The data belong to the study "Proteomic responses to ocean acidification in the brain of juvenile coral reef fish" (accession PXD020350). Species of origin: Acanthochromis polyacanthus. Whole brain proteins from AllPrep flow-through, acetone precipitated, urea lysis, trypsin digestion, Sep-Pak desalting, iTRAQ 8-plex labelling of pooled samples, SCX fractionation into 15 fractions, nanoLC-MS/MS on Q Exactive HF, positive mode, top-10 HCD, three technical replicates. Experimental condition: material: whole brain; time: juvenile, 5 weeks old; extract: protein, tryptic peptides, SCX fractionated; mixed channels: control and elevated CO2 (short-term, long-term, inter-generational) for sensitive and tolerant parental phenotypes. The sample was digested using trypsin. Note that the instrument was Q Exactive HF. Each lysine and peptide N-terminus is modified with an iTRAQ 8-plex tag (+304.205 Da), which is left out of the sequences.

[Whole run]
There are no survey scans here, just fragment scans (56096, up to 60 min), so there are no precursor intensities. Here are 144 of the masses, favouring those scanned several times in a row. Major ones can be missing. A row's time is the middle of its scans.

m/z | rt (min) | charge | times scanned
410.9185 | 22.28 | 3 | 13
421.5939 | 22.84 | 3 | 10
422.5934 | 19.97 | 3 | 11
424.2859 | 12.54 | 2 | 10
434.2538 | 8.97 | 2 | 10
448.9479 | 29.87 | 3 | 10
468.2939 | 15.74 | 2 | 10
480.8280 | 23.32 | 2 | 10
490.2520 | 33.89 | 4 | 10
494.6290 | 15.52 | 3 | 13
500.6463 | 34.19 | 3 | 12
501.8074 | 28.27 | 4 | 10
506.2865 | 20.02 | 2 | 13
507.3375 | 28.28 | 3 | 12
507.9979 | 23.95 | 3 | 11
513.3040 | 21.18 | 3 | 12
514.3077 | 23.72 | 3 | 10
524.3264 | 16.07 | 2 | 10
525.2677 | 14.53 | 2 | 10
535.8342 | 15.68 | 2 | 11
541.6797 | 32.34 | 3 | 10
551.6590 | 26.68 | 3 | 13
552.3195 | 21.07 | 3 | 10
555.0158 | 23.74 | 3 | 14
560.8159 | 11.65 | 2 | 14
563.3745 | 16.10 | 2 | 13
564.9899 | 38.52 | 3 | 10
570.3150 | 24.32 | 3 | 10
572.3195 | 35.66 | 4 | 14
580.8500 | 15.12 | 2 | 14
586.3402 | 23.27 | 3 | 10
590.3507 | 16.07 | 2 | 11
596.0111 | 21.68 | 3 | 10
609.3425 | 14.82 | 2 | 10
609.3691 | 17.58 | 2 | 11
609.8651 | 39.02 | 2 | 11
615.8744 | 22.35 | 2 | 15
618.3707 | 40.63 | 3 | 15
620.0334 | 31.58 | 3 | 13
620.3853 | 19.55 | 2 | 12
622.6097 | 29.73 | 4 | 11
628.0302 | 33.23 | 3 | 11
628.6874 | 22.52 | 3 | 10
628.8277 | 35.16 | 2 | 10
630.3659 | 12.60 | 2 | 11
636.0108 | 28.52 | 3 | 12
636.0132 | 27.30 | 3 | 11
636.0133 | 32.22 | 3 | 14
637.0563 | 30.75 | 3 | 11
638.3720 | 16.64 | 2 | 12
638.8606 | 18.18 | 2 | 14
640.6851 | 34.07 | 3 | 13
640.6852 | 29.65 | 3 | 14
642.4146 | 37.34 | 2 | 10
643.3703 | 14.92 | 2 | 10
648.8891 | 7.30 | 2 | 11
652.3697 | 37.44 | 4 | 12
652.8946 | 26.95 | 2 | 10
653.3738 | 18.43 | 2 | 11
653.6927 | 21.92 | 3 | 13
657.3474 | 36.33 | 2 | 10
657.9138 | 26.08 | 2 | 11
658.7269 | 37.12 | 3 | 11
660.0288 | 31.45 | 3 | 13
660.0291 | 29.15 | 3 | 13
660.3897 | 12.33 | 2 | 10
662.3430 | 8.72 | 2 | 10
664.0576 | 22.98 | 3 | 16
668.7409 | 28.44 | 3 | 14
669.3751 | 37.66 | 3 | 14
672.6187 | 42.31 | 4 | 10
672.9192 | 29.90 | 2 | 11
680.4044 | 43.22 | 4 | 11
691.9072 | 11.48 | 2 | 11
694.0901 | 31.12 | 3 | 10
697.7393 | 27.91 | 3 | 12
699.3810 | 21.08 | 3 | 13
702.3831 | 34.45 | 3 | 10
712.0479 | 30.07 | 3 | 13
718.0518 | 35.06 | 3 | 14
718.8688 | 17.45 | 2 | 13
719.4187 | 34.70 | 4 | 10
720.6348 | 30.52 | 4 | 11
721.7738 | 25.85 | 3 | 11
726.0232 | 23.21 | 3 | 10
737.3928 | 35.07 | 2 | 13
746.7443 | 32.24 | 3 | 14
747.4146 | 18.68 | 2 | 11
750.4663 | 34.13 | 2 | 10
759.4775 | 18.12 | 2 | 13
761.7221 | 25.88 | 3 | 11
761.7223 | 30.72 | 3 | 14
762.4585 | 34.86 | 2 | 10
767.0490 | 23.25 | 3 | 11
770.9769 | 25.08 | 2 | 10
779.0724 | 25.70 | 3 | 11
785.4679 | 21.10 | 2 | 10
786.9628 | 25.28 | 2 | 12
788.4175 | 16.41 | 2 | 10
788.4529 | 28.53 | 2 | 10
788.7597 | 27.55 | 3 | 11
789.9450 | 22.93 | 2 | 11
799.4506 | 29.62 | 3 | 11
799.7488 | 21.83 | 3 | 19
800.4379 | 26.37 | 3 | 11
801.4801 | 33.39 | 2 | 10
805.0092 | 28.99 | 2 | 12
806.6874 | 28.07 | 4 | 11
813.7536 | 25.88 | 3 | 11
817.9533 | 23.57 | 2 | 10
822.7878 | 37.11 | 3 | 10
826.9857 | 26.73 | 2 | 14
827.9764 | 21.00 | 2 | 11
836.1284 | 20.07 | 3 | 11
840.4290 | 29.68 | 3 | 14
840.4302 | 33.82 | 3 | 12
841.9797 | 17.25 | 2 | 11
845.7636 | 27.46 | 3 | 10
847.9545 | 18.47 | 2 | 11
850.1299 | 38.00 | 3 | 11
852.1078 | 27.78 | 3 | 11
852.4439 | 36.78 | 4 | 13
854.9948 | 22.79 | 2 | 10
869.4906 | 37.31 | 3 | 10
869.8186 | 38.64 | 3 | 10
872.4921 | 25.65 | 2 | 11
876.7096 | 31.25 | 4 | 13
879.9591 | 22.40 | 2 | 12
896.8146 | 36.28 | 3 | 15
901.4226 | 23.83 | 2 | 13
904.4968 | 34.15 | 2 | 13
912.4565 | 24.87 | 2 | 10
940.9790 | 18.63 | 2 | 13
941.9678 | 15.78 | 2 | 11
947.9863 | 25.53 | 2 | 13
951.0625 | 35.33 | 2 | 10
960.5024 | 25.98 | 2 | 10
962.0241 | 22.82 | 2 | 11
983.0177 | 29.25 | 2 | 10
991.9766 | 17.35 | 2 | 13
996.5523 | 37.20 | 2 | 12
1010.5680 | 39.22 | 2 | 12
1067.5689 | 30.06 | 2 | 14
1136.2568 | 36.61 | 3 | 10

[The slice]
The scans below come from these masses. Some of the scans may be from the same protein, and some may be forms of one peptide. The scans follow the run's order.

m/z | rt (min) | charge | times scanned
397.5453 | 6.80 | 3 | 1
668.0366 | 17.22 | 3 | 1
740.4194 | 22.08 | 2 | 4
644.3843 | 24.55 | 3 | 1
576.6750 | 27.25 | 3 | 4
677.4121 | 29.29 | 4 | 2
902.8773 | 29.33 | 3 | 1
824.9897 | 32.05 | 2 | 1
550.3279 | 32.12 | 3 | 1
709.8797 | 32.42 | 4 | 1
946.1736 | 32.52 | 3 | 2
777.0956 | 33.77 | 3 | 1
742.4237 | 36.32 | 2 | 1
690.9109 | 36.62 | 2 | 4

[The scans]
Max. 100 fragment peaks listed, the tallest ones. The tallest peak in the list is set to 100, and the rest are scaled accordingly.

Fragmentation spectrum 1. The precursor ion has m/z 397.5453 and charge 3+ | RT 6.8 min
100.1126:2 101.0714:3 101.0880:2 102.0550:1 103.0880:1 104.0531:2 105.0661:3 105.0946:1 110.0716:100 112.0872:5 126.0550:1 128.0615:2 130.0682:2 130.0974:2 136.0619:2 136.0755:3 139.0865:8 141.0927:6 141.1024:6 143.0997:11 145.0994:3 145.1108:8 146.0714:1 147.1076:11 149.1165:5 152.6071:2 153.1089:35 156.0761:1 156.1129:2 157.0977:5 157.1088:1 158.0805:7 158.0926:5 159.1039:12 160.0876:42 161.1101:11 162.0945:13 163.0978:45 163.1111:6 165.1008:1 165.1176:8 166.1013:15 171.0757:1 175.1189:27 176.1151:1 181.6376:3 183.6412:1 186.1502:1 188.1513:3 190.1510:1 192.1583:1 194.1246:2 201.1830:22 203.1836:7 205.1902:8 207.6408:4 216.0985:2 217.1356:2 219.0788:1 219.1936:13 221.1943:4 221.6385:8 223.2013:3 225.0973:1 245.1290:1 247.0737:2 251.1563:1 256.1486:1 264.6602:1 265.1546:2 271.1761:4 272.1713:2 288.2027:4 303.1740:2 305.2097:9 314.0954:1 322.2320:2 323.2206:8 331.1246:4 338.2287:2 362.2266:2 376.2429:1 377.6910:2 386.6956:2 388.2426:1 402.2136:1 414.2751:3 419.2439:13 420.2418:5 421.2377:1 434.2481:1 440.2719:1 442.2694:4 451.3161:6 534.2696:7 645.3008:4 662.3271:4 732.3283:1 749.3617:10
Assignment: HSQDMLR
Assignment confidence: very high, 99%
Protein: Calcium dependent secretion activator (A0A3Q1GJW7)
Peak annotations:
- 175.1189: y1
- 288.2027: y2
- 419.2439: y3
- 534.2696: y4
- 662.3271: y5
- 749.3617: y6
- 442.2694: b1
- 221.6385: b1++
- 265.1546: b2++
- 386.6956: b4++
- 157.1088: y1-H2O
- 158.0926: y1-NH3
- 271.1761: y2-NH3
- 402.2136: y3-NH3
- 645.3008: y5-NH3
- 732.3283: y6-NH3
- 256.1486: b2-H2O++
- 377.6910: b4-H2O++
- 414.2751: a1
- 331.1246: internal-SQD
- 101.0714: imm(Q)
- 104.0531: imm(M)
- 110.0716: imm(H)
- 112.0872: imm(R-NH3)
- 305.2097: whole tag

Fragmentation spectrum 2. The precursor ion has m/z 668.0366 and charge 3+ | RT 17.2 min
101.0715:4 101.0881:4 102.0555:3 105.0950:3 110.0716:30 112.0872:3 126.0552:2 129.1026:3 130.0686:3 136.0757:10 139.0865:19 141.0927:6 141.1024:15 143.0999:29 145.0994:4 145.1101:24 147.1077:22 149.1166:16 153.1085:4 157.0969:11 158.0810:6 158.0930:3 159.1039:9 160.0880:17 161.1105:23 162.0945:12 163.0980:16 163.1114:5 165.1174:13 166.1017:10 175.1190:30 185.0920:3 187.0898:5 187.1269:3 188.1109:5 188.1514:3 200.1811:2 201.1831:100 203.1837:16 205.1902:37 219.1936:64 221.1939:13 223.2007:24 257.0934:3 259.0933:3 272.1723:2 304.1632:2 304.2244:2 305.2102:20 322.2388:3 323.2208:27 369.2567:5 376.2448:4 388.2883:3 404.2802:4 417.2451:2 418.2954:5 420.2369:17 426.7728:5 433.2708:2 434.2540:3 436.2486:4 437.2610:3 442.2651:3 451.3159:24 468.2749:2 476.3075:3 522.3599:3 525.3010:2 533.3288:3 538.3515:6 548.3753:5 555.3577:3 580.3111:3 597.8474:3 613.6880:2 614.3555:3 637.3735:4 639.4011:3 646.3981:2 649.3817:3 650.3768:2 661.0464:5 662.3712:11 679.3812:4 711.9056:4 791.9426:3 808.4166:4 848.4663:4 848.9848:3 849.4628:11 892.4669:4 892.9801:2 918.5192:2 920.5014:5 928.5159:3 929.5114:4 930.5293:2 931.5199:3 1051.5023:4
Assignment: DKVNEEVYIER
Assignment confidence: high, 90%
Protein: Calcium dependent secretion activator (A0A3Q1GJW7)
Peak annotations:
- 175.1190: y1
- 304.1632: y2
- 417.2451: y3
- 580.3111: y4
- 679.3812: y5
- 808.4166: y6
- 1051.5023: y8
- 791.9426: y10++
- 420.2369: b1
- 426.7728: b2++
- 476.3075: b3++
- 533.3288: b4++
- 597.8474: b5++
- 662.3712: b6++
- 711.9056: b7++
- 158.0930: y1-NH3
- 102.0555: imm(E)
- 112.0872: imm(R-NH3)
- 136.0757: imm(Y)
- 305.2102: whole tag

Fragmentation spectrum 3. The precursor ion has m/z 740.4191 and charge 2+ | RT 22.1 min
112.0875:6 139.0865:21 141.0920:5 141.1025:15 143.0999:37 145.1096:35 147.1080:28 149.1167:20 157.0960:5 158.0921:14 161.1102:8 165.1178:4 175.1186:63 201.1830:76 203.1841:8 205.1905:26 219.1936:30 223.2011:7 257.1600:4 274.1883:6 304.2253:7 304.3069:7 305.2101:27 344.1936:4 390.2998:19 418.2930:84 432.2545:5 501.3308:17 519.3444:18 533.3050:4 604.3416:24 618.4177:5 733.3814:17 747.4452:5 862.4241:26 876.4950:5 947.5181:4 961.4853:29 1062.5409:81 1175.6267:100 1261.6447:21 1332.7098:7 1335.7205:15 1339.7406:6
Assignment: LTVEEATASVR
Assignment confidence: very high, 99%
Protein: Calcium dependent secretion activator (A0A3Q1GJW7)
Peak annotations:
- 175.1186: y1
- 274.1883: y2
- 432.2545: y4
- 533.3050: y5
- 604.3416: y6
- 733.3814: y7
- 862.4241: y8
- 961.4853: y9
- 1062.5409: y10
- 418.2930: b1
- 519.3444: b2
- 618.4177: b3
- 747.4452: b4
- 876.4950: b5
- 947.5181: b6
- 158.0921: y1-NH3
- 257.1600: y2-NH3
- 344.1936: y3-NH3
- 501.3308: b2-H2O
- 390.2998: a1
- 112.0875: imm(R-NH3)
- 305.2101: whole tag

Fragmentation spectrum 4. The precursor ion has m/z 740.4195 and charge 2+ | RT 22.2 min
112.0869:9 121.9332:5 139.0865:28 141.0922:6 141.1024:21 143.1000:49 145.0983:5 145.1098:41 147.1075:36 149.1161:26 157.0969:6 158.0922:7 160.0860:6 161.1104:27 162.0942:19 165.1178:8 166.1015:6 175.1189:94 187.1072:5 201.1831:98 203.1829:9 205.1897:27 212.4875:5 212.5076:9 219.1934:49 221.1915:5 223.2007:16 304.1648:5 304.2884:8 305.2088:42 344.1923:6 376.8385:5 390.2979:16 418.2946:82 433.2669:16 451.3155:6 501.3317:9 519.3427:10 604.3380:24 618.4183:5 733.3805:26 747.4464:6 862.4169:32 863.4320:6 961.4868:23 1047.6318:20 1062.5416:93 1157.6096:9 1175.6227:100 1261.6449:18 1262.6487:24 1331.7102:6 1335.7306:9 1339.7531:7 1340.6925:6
The same precursor as scan 3 and at about the same time. The peaks in common include scan 3's b3, b4, y1, y6, y7, y8, y9 and y10.
Assignment: LTVEEATASVR
Assignment confidence: very high, 99%
Protein: Calcium dependent secretion activator (A0A3Q1GJW7)
Peak annotations:
- 175.1189: y1
- 604.3380: y6
- 733.3805: y7
- 862.4169: y8
- 961.4868: y9
- 1062.5416: y10
- 418.2946: b1
- 519.3427: b2
- 618.4183: b3
- 747.4464: b4
- 158.0922: y1-NH3
- 344.1923: y3-NH3
- 501.3317: b2-H2O
- 390.2979: a1
- 112.0869: imm(R-NH3)
- 305.2088: whole tag

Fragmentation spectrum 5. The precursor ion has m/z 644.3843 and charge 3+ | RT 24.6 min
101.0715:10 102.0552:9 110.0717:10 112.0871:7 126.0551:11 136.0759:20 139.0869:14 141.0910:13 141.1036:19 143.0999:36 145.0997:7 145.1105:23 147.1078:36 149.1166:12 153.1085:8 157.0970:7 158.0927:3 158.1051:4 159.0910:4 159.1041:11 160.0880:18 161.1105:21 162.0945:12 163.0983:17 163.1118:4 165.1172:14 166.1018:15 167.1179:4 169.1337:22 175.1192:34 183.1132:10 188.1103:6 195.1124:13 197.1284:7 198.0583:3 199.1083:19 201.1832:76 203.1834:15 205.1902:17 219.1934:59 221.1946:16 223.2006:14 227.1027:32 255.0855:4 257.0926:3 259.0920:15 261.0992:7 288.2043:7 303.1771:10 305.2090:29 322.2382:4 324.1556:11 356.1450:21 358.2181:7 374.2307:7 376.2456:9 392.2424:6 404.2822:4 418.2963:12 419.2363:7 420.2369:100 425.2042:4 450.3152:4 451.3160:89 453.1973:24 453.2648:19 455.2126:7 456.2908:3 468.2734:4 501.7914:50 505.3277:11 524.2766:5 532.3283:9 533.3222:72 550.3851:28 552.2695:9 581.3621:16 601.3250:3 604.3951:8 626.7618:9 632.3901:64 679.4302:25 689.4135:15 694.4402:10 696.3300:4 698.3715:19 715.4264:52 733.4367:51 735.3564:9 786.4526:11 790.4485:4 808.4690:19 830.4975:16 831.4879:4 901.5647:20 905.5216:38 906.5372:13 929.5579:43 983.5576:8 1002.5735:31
Assignment: DIVTPVPPEEVK
Assignment confidence: very high, 99%
Protein: Calcium dependent secretion activator (A0A3Q1GJW7)
Peak annotations:
- 451.3160: y1
- 550.3851: y2
- 679.4302: y3
- 808.4690: y4
- 905.5216: y5
- 453.2648: y5++
- 1002.5735: y6
- 501.7914: y6++
- 420.2369: b1
- 533.3222: b2
- 632.3901: b3
- 733.4367: b4
- 830.4975: b5
- 929.5579: b6
- 715.4264: b4-H2O
- 392.2424: a1
- 505.3277: a2
- 604.3951: a3
- 901.5647: a6
- 167.1179: internal-PP-CO
- 169.1337: internal-PV-CO
- 195.1124: internal-PP
- 197.1284: internal-PV
- 199.1083: internal-TP
- 227.1027: internal-PE
- 259.0920: internal-EE
- 324.1556: internal-PPE
- 356.1450: internal-PEE
- 453.1973: internal-PPEE
- 455.2126: internal-PEEV
- 102.0552: imm(E)
- 305.2090: whole tag

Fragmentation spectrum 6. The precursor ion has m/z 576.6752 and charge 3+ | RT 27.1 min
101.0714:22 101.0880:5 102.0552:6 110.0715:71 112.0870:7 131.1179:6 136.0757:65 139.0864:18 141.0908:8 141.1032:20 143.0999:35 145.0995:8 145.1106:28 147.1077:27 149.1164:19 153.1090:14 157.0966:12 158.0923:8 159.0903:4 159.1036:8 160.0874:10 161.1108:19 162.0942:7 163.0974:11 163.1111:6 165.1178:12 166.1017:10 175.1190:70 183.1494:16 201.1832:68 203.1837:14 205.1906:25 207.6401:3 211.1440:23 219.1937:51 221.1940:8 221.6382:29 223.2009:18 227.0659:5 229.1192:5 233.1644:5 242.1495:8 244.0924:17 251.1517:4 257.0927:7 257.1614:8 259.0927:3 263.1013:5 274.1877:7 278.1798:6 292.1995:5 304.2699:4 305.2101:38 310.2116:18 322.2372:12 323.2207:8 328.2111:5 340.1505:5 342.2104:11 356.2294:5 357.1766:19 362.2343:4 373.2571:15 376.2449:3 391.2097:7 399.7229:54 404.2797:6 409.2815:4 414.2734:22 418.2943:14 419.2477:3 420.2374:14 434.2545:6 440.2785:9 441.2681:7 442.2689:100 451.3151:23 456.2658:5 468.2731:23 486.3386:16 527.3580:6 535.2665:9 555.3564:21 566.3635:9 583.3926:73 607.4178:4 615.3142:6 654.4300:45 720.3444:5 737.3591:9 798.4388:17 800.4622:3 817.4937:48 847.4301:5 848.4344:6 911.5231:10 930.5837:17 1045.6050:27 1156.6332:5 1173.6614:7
Assignment: HLQDLYAPLVVR
Assignment confidence: very high, 99%
Protein: Calcium dependent secretion activator (A0A3Q1GJW7)
Peak annotations:
- 175.1190: y1
- 274.1877: y2
- 373.2571: y3
- 486.3386: y4
- 583.3926: y5
- 292.1995: y5++
- 654.4300: y6
- 817.4937: y7
- 930.5837: y8
- 1045.6050: y9
- 1173.6614: y10
- 442.2689: b1
- 221.6382: b1++
- 555.3564: b2
- 278.1798: b2++
- 342.2104: b3++
- 798.4388: b4
- 399.7229: b4++
- 911.5231: b5
- 456.2658: b5++
- 158.0923: y1-NH3
- 257.1614: y2-NH3
- 356.2294: y3-NH3
- 566.3635: y5-NH3
- 800.4622: y7-NH3
- 1156.6332: y10-NH3
- 391.2097: b4-NH3++
- 414.2734: a1
- 527.3580: a2
- 183.1494: internal-PL-CO
- 211.1440: internal-PL
- 229.1192: internal-DL
- 242.1495: internal-LQ
- 244.0924: internal-QD
- 310.2116: internal-PLV
- 357.1766: internal-LQD
- 409.2815: internal-PLVV
- 101.0714: imm(Q)
- 110.0715: imm(H)
- 112.0870: imm(R-NH3)
- 136.0757: imm(Y)
- 305.2101: whole tag

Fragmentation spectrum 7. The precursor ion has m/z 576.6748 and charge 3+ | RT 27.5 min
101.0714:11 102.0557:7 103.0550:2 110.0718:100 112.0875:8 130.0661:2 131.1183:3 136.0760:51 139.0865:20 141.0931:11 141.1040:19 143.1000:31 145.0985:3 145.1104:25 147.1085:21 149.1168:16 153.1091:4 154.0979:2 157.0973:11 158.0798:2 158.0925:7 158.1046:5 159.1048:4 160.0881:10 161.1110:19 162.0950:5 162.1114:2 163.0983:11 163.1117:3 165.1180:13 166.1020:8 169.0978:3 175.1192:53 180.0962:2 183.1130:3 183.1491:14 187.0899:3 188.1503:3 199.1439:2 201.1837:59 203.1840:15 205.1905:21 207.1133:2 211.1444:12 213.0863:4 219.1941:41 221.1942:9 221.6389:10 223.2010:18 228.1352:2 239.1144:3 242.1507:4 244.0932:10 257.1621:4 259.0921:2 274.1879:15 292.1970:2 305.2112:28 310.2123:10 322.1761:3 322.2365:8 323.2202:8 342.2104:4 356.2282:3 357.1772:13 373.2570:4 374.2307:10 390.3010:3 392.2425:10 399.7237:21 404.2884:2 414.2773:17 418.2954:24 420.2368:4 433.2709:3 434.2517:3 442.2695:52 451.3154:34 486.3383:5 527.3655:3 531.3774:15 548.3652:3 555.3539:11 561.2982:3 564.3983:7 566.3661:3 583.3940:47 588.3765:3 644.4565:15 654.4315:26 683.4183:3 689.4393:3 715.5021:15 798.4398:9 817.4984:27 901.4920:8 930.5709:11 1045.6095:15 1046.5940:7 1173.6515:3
The same precursor as scan 6 and at about the same time. The peaks in common include scan 6's y4, y5, y5++, y6, y7, y8, y9 and y10.
Assignment: HLQDLYAPLVVR
Assignment confidence: very high, 99%
Protein: Calcium dependent secretion activator (A0A3Q1GJW7)
Peak annotations:
- 175.1192: y1
- 274.1879: y2
- 373.2570: y3
- 486.3383: y4
- 583.3940: y5
- 292.1970: y5++
- 654.4315: y6
- 817.4984: y7
- 930.5709: y8
- 1045.6095: y9
- 1173.6515: y10
- 442.2695: b1
- 221.6389: b1++
- 555.3539: b2
- 683.4183: b3
- 342.2104: b3++
- 798.4398: b4
- 399.7237: b4++
- 158.0925: y1-NH3
- 257.1621: y2-NH3
- 356.2282: y3-NH3
- 566.3661: y5-NH3
- 414.2773: a1
- 527.3655: a2
- 169.0978: internal-AP
- 183.1491: internal-PL-CO
- 199.1439: internal-VV
- 211.1444: internal-PL
- 242.1507: internal-LQ
- 244.0932: internal-QD
- 310.2123: internal-PLV
- 357.1772: internal-LQD
- 101.0714: imm(Q)
- 110.0718: imm(H)
- 112.0875: imm(R-NH3)
- 136.0760: imm(Y)
- 305.2112: whole tag

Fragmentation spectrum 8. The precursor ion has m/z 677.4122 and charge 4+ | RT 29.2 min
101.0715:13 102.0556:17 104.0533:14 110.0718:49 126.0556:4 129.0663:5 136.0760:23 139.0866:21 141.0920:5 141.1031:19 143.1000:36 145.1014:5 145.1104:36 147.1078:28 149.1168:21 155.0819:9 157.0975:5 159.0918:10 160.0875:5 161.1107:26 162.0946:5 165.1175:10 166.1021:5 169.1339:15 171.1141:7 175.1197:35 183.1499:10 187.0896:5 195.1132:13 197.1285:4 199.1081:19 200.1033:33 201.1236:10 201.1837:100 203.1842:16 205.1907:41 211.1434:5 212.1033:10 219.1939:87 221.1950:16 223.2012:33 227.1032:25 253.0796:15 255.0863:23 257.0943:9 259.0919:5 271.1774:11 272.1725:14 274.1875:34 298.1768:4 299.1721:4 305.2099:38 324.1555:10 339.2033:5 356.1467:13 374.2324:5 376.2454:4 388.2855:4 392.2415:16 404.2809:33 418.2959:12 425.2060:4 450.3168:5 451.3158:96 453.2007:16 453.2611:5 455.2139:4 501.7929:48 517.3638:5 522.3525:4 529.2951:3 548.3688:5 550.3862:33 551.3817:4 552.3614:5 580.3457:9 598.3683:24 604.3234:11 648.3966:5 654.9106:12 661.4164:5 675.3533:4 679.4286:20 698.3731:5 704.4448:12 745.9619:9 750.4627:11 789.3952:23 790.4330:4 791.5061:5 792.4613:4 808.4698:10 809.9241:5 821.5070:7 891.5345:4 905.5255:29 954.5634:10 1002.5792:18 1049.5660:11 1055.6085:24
Against scan 5, the neutral mass is about 775.49 Da heavier. Recurring here: scan 5's y1, y2, y3, y4, y5, y5++, y6 and y6++.
Assignment: VLMKDIVTPVPPEEVK
Assignment confidence: very high, 99%
Protein: Calcium dependent secretion activator (A0A3Q1GJW7)
Peak annotations:
- 451.3158: y1
- 550.3862: y2
- 679.4286: y3
- 808.4698: y4
- 905.5255: y5
- 453.2611: y5++
- 1002.5792: y6
- 501.7929: y6++
- 404.2809: b1
- 517.3638: b2
- 648.3966: b3
- 598.3683: b5++
- 654.9106: b6++
- 704.4448: b7++
- 661.4164: y3-H2O
- 745.9619: b8-H2O++
- 298.1768: internal-VTP
- 324.1555: internal-PPE
- 356.1467: internal-PEE
- 455.2139: internal-PEEV
- 792.4613: internal-LMKD
- 102.0556: imm(E)
- 104.0533: imm(M)
- 305.2099: whole tag

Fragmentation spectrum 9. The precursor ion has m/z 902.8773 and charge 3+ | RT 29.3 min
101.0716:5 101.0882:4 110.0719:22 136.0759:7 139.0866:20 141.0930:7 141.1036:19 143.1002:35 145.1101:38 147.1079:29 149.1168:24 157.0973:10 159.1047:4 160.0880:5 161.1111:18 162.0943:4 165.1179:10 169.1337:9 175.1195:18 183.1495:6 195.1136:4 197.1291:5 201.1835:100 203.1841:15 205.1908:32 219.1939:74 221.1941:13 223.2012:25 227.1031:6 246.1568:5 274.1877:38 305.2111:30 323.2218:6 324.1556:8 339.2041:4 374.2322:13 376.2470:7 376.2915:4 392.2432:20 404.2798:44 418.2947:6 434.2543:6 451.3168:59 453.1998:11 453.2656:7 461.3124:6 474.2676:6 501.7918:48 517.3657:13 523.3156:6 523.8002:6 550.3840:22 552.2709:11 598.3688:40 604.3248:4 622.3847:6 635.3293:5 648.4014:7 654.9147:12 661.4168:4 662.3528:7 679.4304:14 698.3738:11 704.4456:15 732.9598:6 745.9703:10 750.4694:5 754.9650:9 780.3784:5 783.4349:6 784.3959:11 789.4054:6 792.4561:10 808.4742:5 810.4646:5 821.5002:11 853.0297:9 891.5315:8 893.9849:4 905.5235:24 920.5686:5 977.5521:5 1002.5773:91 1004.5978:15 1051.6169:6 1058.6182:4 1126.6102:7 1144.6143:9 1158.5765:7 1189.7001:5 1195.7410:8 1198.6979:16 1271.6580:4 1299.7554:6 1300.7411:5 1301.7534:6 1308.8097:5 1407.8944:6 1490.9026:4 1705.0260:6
The same neutral mass as scan 8, in a different charge state and at about the same time. The peaks in common include scan 8's y1, y2, y3, y4, y5, y5++, y6 and y6++.
Assignment: VLMKDIVTPVPPEEVK
Assignment confidence: very high, 99%
Protein: Calcium dependent secretion activator (A0A3Q1GJW7)
Peak annotations:
- 451.3168: y1
- 550.3840: y2
- 679.4304: y3
- 808.4742: y4
- 905.5235: y5
- 453.2656: y5++
- 1002.5773: y6
- 501.7918: y6++
- 1198.6979: y8
- 1299.7554: y9
- 404.2798: b1
- 517.3657: b2
- 648.4014: b3
- 1195.7410: b5
- 598.3688: b5++
- 1308.8097: b6
- 654.9147: b6++
- 1407.8944: b7
- 704.4456: b7++
- 754.9650: b8++
- 1705.0260: b10
- 853.0297: b10++
- 661.4168: y3-H2O
- 1490.9026: b8-H2O
- 745.9703: b8-H2O++
- 376.2915: a1
- 324.1556: internal-PPE
- 453.1998: internal-PPEE
- 792.4561: internal-LMKD
- 305.2111: whole tag

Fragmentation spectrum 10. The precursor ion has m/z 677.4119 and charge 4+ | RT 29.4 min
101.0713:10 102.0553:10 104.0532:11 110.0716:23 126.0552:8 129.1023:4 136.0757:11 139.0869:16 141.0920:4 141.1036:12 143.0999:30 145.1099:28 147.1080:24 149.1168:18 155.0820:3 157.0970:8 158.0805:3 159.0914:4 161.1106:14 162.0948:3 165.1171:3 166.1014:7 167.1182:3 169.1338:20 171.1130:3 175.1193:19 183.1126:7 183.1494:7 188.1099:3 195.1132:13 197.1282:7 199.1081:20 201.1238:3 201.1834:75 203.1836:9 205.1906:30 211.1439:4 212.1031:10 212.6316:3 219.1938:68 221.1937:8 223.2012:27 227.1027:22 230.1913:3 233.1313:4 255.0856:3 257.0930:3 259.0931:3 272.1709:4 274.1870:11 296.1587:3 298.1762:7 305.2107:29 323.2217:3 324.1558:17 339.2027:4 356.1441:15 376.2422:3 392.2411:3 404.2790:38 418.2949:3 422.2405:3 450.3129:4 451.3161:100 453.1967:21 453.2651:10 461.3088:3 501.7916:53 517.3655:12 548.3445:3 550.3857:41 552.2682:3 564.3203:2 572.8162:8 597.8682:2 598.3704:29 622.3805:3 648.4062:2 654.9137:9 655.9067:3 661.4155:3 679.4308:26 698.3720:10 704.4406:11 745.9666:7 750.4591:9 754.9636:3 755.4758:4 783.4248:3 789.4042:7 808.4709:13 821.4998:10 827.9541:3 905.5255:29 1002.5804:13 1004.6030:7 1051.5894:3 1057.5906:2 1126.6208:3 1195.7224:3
The same precursor as scan 8 and at about the same time. The peaks in common include that scan's y1, y2, y3, y4, y5, y5++, y6 and y6++.
Assignment: VLMKDIVTPVPPEEVK
Assignment confidence: very high, 99%
Protein: Calcium dependent secretion activator (A0A3Q1GJW7)
Peak annotations:
- 451.3161: y1
- 550.3857: y2
- 679.4308: y3
- 808.4709: y4
- 905.5255: y5
- 453.2651: y5++
- 1002.5804: y6
- 501.7916: y6++
- 404.2790: b1
- 517.3655: b2
- 648.4062: b3
- 1195.7224: b5
- 598.3704: b5++
- 654.9137: b6++
- 704.4406: b7++
- 754.9636: b8++
- 661.4155: y3-H2O
- 745.9666: b8-H2O++
- 298.1762: internal-VTP
- 324.1558: internal-PPE
- 356.1441: internal-PEE
- 453.1967: internal-PPEE
- 552.2682: internal-PPEEV
- 102.0553: imm(E)
- 104.0532: imm(M)
- 305.2107: whole tag

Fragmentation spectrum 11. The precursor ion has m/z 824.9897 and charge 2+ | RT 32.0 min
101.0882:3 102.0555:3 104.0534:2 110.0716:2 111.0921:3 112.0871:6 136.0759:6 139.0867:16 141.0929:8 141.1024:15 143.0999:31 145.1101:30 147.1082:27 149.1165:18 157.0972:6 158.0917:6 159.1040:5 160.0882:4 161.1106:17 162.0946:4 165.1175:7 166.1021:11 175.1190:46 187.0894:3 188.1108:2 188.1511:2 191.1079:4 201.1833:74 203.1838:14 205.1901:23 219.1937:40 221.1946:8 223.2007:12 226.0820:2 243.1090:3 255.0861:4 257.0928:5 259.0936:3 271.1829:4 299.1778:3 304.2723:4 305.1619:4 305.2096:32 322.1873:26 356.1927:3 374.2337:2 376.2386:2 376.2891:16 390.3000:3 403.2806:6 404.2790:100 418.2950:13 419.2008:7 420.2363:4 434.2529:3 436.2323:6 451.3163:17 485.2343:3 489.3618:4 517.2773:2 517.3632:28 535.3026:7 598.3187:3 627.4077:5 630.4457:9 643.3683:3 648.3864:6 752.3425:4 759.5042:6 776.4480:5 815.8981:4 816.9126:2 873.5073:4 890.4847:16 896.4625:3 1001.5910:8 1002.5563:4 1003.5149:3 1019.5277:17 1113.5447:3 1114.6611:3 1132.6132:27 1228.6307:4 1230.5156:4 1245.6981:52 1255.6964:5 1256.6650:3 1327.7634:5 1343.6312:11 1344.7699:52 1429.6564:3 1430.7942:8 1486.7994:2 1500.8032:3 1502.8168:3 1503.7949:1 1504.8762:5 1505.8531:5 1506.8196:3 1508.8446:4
Assignment: VILENQIVNFR
Assignment confidence: very high, 99%
Protein: Calcium dependent secretion activator (A0A3Q1GJW7)
Peak annotations:
- 175.1190: y1
- 322.1873: y2
- 436.2323: y3
- 535.3026: y4
- 648.3864: y5
- 776.4480: y6
- 890.4847: y7
- 1019.5277: y8
- 1132.6132: y9
- 1245.6981: y10
- 404.2790: b1
- 517.3632: b2
- 630.4457: b3
- 759.5042: b4
- 1001.5910: b6
- 1114.6611: b7
- 1327.7634: b9
- 158.0917: y1-NH3
- 305.1619: y2-NH3
- 419.2008: y3-NH3
- 376.2891: a1
- 489.3618: a2
- 356.1927: internal-NQI
- 485.2343: internal-LENQ
- 102.0555: imm(E)
- 112.0871: imm(R-NH3)

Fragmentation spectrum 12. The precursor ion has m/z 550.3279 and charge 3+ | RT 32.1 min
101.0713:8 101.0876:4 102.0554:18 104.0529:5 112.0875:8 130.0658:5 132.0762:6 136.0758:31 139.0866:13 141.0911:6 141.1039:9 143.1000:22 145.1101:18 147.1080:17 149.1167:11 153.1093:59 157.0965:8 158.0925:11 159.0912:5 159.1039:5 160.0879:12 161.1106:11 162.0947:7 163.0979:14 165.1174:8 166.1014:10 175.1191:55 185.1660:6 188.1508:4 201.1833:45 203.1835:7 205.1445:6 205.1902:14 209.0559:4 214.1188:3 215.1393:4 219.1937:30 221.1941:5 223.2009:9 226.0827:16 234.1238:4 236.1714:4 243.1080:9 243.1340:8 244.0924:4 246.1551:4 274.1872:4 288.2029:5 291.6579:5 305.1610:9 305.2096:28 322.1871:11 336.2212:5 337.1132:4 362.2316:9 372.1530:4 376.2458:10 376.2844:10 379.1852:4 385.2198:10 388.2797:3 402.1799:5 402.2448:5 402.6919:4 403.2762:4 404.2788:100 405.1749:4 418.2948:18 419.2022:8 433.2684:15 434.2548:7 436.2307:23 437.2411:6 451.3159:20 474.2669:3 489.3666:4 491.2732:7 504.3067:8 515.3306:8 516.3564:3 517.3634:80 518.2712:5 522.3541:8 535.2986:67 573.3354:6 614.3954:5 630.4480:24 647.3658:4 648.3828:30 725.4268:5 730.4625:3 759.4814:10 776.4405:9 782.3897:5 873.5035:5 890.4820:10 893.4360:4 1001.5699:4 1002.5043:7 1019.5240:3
Same neutral mass as scan 11, at another charge and at about the same time. Shared peaks include that scan's y1, y2, y3, y4, y5, y6, y7 and y8.
Assignment: VILENQIVNFR
Assignment confidence: very high, 99%
Protein: Calcium dependent secretion activator (A0A3Q1GJW7)
Peak annotations:
- 175.1191: y1
- 322.1871: y2
- 436.2307: y3
- 535.2986: y4
- 648.3828: y5
- 776.4405: y6
- 890.4820: y7
- 1019.5240: y8
- 404.2788: b1
- 517.3634: b2
- 630.4480: b3
- 158.0925: y1-NH3
- 305.1610: y2-NH3
- 419.2022: y3-NH3
- 518.2712: y4-NH3
- 1002.5043: y8-NH3
- 376.2844: a1
- 489.3666: a2
- 372.1530: internal-ENQ
- 101.0713: imm(Q)
- 102.0554: imm(E)
- 112.0875: imm(R-NH3)
- 305.2096: whole tag
Probable second peptide in the scan: NLDMDAIVAEVR [z=3] - y2 274.1872, y4 474.2669, y5 573.3354, b3 647.3658, b5 893.4360

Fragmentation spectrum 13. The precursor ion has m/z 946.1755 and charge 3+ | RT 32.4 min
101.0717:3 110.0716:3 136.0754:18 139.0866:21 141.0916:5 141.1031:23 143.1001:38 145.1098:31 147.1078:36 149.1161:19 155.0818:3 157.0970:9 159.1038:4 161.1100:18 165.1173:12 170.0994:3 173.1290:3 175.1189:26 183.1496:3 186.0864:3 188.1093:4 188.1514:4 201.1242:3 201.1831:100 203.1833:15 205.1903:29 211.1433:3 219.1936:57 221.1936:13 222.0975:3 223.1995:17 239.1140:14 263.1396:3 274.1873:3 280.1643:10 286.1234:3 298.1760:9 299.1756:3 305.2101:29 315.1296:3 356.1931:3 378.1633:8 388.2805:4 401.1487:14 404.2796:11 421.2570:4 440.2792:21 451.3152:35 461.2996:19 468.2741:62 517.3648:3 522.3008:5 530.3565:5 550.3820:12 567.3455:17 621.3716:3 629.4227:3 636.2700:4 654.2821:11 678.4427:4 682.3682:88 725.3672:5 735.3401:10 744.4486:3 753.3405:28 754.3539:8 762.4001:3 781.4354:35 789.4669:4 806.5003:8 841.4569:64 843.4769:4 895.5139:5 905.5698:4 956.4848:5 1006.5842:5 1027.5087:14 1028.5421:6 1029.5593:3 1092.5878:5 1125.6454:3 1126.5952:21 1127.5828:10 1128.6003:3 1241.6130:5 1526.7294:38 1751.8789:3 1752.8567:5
Assignment: YVDVPKPGMDVADGYVTFVR
Assignment confidence: very high, 99%
Protein: Calcium dependent secretion activator (A0A3Q1GJW7)
Peak annotations:
- 175.1189: y1
- 274.1873: y2
- 421.2570: y3
- 522.3008: y4
- 621.3716: y5
- 841.4569: y7
- 956.4848: y8
- 1027.5087: y9
- 1126.5952: y10
- 1241.6130: y11
- 1526.7294: y14
- 1028.5421: y16++
- 468.2741: b1
- 567.3455: b2
- 682.3682: b3
- 781.4354: b4
- 440.2792: a1
- 286.1234: internal-PGM
- 401.1487: internal-PGMD
- 136.0754: imm(Y)
- 305.2101: whole tag

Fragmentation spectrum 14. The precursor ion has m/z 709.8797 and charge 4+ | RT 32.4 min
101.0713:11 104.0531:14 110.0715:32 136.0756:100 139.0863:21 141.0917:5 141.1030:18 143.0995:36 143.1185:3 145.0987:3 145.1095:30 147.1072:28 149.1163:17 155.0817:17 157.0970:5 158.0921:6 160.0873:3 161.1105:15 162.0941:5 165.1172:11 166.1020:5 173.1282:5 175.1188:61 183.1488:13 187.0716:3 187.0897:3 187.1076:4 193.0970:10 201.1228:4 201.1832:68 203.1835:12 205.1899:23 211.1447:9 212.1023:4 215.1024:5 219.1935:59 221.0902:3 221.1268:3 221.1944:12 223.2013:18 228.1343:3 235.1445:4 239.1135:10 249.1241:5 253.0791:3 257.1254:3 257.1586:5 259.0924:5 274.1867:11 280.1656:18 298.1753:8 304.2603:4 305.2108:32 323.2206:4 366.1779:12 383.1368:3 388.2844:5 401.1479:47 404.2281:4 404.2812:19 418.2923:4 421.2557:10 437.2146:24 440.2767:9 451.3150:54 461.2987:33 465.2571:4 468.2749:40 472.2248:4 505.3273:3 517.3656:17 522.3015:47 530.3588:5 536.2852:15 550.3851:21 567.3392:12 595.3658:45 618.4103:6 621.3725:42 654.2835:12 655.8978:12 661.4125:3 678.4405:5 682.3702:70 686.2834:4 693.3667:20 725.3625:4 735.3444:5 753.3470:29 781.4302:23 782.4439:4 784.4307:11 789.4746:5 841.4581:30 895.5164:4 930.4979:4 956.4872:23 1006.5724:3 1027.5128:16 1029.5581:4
The same neutral mass as scan 13, in a different charge state and at about the same time. Recurring here: that scan's y1, y2, y3, y4, y5, y7, y8 and y9.
Assignment: YVDVPKPGMDVADGYVTFVR
Assignment confidence: high, 90%
Protein: Calcium dependent secretion activator (A0A3Q1GJW7)
Peak annotations:
- 175.1188: y1
- 274.1867: y2
- 421.2557: y3
- 522.3015: y4
- 621.3725: y5
- 784.4307: y6
- 841.4581: y7
- 956.4872: y8
- 1027.5128: y9
- 468.2749: b1
- 567.3392: b2
- 682.3702: b3
- 781.4302: b4
- 655.8978: b6++
- 158.0921: y1-NH3
- 257.1586: y2-NH3
- 404.2281: y3-NH3
- 440.2767: a1
- 401.1479: internal-PGMD
- 930.4979: internal-PKPGMD
- 104.0531: imm(M)
- 136.0756: imm(Y)
- 305.2108: whole tag

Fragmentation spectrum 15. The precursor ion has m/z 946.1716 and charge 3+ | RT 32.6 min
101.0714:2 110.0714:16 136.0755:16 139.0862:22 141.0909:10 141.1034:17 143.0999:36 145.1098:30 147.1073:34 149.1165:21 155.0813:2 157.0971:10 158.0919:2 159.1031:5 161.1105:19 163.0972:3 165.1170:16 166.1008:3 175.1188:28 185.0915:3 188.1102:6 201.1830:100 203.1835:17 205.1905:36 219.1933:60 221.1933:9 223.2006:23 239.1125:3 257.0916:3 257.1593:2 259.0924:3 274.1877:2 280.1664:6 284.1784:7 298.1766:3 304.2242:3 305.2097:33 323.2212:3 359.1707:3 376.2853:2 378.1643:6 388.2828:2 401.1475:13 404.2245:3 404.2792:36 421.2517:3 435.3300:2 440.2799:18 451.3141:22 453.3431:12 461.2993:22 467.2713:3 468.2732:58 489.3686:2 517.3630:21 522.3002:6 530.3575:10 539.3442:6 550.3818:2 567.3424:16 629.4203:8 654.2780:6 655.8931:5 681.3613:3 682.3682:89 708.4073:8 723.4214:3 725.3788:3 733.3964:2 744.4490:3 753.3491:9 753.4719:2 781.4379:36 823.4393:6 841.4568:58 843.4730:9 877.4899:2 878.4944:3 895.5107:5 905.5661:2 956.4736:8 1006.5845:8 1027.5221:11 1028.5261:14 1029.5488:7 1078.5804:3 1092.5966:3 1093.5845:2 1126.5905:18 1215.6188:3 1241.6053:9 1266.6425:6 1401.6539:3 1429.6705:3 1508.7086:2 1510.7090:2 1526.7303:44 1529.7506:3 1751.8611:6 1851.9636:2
Same neutral mass as scan 14, in a different charge state and at about the same time. The peaks in common include scan 14's b6++, y1, y2, y3, y4, y7, y8 and y9.
Assignment: YVDVPKPGMDVADGYVTFVR
Assignment confidence: very high, 99%
Protein: Calcium dependent secretion activator (A0A3Q1GJW7)
Peak annotations:
- 175.1188: y1
- 274.1877: y2
- 421.2517: y3
- 522.3002: y4
- 841.4568: y7
- 956.4736: y8
- 1027.5221: y9
- 1126.5905: y10
- 1241.6053: y11
- 1429.6705: y13
- 1526.7303: y14
- 1028.5261: y16++
- 468.2732: b1
- 567.3424: b2
- 682.3682: b3
- 781.4379: b4
- 878.4944: b5
- 655.8931: b6++
- 158.0919: y1-NH3
- 257.1593: y2-NH3
- 404.2245: y3-NH3
- 823.4393: y7-H2O
- 1508.7086: y14-H2O
- 440.2799: a1
- 539.3442: a2
- 401.1475: internal-PGMD
- 744.4490: internal-DVPK
- 136.0755: imm(Y)
- 305.2097: whole tag

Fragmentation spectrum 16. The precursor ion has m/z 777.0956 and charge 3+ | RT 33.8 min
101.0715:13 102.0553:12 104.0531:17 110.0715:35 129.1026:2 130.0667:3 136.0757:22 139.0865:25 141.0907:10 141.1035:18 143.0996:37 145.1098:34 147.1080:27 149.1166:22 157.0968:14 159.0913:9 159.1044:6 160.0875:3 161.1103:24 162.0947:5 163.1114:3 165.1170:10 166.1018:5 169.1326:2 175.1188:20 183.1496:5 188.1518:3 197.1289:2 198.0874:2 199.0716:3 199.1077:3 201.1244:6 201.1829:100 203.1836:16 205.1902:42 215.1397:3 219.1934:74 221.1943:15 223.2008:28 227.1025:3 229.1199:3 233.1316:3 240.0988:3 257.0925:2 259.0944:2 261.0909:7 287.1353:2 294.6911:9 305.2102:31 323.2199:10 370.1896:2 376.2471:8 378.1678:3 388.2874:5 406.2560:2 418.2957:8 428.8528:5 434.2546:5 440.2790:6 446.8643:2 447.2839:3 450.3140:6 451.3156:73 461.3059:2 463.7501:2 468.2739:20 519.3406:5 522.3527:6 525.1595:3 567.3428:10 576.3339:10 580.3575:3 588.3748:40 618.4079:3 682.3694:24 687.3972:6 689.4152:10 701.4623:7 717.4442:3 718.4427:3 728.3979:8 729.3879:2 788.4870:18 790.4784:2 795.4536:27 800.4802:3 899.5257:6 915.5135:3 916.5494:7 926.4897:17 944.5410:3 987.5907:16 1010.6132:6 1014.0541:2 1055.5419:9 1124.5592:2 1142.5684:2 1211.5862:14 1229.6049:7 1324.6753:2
Assignment: YVDLMESSIAQSIHK
Assignment confidence: very high, 99%
Protein: Calcium dependent secretion activator (A0A3Q1GJW7)
Peak annotations:
- 451.3156: y1
- 588.3748: y2
- 294.6911: y2++
- 701.4623: y3
- 788.4870: y4
- 916.5494: y5
- 987.5907: y6
- 468.2739: b1
- 567.3428: b2
- 682.3694: b3
- 795.4536: b4
- 926.4897: b5
- 1055.5419: b6
- 1142.5684: b7
- 1229.6049: b8
- 899.5257: y5-NH3
- 1124.5592: b7-H2O
- 1211.5862: b8-H2O
- 1324.6753: b9-H2O
- 440.2790: a1
- 287.1353: internal-AQS
- 101.0715: imm(Q)
- 102.0553: imm(E)
- 104.0531: imm(M)
- 110.0715: imm(H)
- 136.0757: imm(Y)
- 305.2102: whole tag

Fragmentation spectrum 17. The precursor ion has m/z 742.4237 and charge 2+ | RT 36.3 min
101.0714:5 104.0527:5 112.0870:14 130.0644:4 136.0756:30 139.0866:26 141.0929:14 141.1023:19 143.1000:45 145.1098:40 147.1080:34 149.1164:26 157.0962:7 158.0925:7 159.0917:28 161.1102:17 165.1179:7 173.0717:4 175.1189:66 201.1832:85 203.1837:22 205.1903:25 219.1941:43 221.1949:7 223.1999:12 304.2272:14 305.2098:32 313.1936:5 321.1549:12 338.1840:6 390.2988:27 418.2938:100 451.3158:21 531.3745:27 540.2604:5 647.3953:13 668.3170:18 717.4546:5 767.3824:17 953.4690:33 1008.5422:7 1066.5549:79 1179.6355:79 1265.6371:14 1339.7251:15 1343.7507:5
Assignment: ILWVQAMYR
Assignment confidence: very high, 99%
Protein: Calcium dependent secretion activator (A0A3Q1GJW7)
Peak annotations:
- 175.1189: y1
- 338.1840: y2
- 540.2604: y4
- 668.3170: y5
- 767.3824: y6
- 953.4690: y7
- 1066.5549: y8
- 418.2938: b1
- 531.3745: b2
- 717.4546: b3
- 158.0925: y1-NH3
- 321.1549: y2-NH3
- 390.2988: a1
- 101.0714: imm(Q)
- 104.0527: imm(M)
- 112.0870: imm(R-NH3)
- 136.0756: imm(Y)
- 159.0917: imm(W)
- 305.2098: whole tag

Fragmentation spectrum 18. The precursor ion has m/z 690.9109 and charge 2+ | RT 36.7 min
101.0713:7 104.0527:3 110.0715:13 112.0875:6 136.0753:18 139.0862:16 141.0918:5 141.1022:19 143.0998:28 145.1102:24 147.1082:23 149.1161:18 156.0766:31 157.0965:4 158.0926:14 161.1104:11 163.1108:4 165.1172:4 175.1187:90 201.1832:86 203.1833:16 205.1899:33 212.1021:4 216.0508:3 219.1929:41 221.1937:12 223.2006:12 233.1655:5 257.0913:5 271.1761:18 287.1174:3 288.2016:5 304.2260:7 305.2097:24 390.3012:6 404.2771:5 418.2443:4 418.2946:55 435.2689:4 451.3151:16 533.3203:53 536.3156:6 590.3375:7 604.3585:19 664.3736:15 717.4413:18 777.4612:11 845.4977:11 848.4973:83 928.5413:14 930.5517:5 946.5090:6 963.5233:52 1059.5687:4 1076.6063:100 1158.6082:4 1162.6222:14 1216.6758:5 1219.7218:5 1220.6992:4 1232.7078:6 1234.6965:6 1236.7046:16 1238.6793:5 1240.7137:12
Assignment: LDALQTFIR
Assignment confidence: very high, 99%
Protein: Calcium dependent secretion activator (A0A3Q1GJW7)
Peak annotations:
- 175.1187: y1
- 288.2016: y2
- 435.2689: y3
- 536.3156: y4
- 664.3736: y5
- 777.4612: y6
- 848.4973: y7
- 963.5233: y8
- 418.2946: b1
- 533.3203: b2
- 604.3585: b3
- 717.4413: b4
- 845.4977: b5
- 158.0926: y1-NH3
- 271.1761: y2-NH3
- 418.2443: y3-NH3
- 928.5413: b6-H2O
- 390.3012: a1
- 101.0713: imm(Q)
- 112.0875: imm(R-NH3)
- 305.2097: whole tag

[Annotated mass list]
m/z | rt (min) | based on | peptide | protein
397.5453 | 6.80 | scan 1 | HSQDMLR | Calcium dependent secretion activator (A0A3Q1GJW7)
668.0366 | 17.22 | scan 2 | DKVNEEVYIER | Calcium dependent secretion activator (A0A3Q1GJW7)
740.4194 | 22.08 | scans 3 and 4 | LTVEEATASVR | Calcium dependent secretion activator (A0A3Q1GJW7)
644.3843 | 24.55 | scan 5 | DIVTPVPPEEVK | Calcium dependent secretion activator (A0A3Q1GJW7)
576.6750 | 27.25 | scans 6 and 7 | HLQDLYAPLVVR | Calcium dependent secretion activator (A0A3Q1GJW7)
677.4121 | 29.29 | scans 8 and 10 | VLMKDIVTPVPPEEVK | Calcium dependent secretion activator (A0A3Q1GJW7)
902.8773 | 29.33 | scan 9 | VLMKDIVTPVPPEEVK | Calcium dependent secretion activator (A0A3Q1GJW7)
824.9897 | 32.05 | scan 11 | VILENQIVNFR | Calcium dependent secretion activator (A0A3Q1GJW7)
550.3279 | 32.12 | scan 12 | VILENQIVNFR | Calcium dependent secretion activator (A0A3Q1GJW7)
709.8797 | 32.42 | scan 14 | YVDVPKPGMDVADGYVTFVR | Calcium dependent secretion activator (A0A3Q1GJW7)
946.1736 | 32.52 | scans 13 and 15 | YVDVPKPGMDVADGYVTFVR | Calcium dependent secretion activator (A0A3Q1GJW7)
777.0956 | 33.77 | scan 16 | YVDLMESSIAQSIHK | Calcium dependent secretion activator (A0A3Q1GJW7)
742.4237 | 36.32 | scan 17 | ILWVQAMYR | Calcium dependent secretion activator (A0A3Q1GJW7)
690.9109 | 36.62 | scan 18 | LDALQTFIR | Calcium dependent secretion activator (A0A3Q1GJW7)

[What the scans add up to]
- Scans 1, 2, 3, 4, 5, 6, 7, 8, 9, 10, 11, 12, 13, 14, 15, 16, 17 and 18: 11 peptides of Calcium dependent secretion activator (A0A3Q1GJW7). These scans cover residues 577-585, 752-762, 784-799, 948-974, 1052-1060, 1200-1237 and 1303-1313 of its 1333 residues.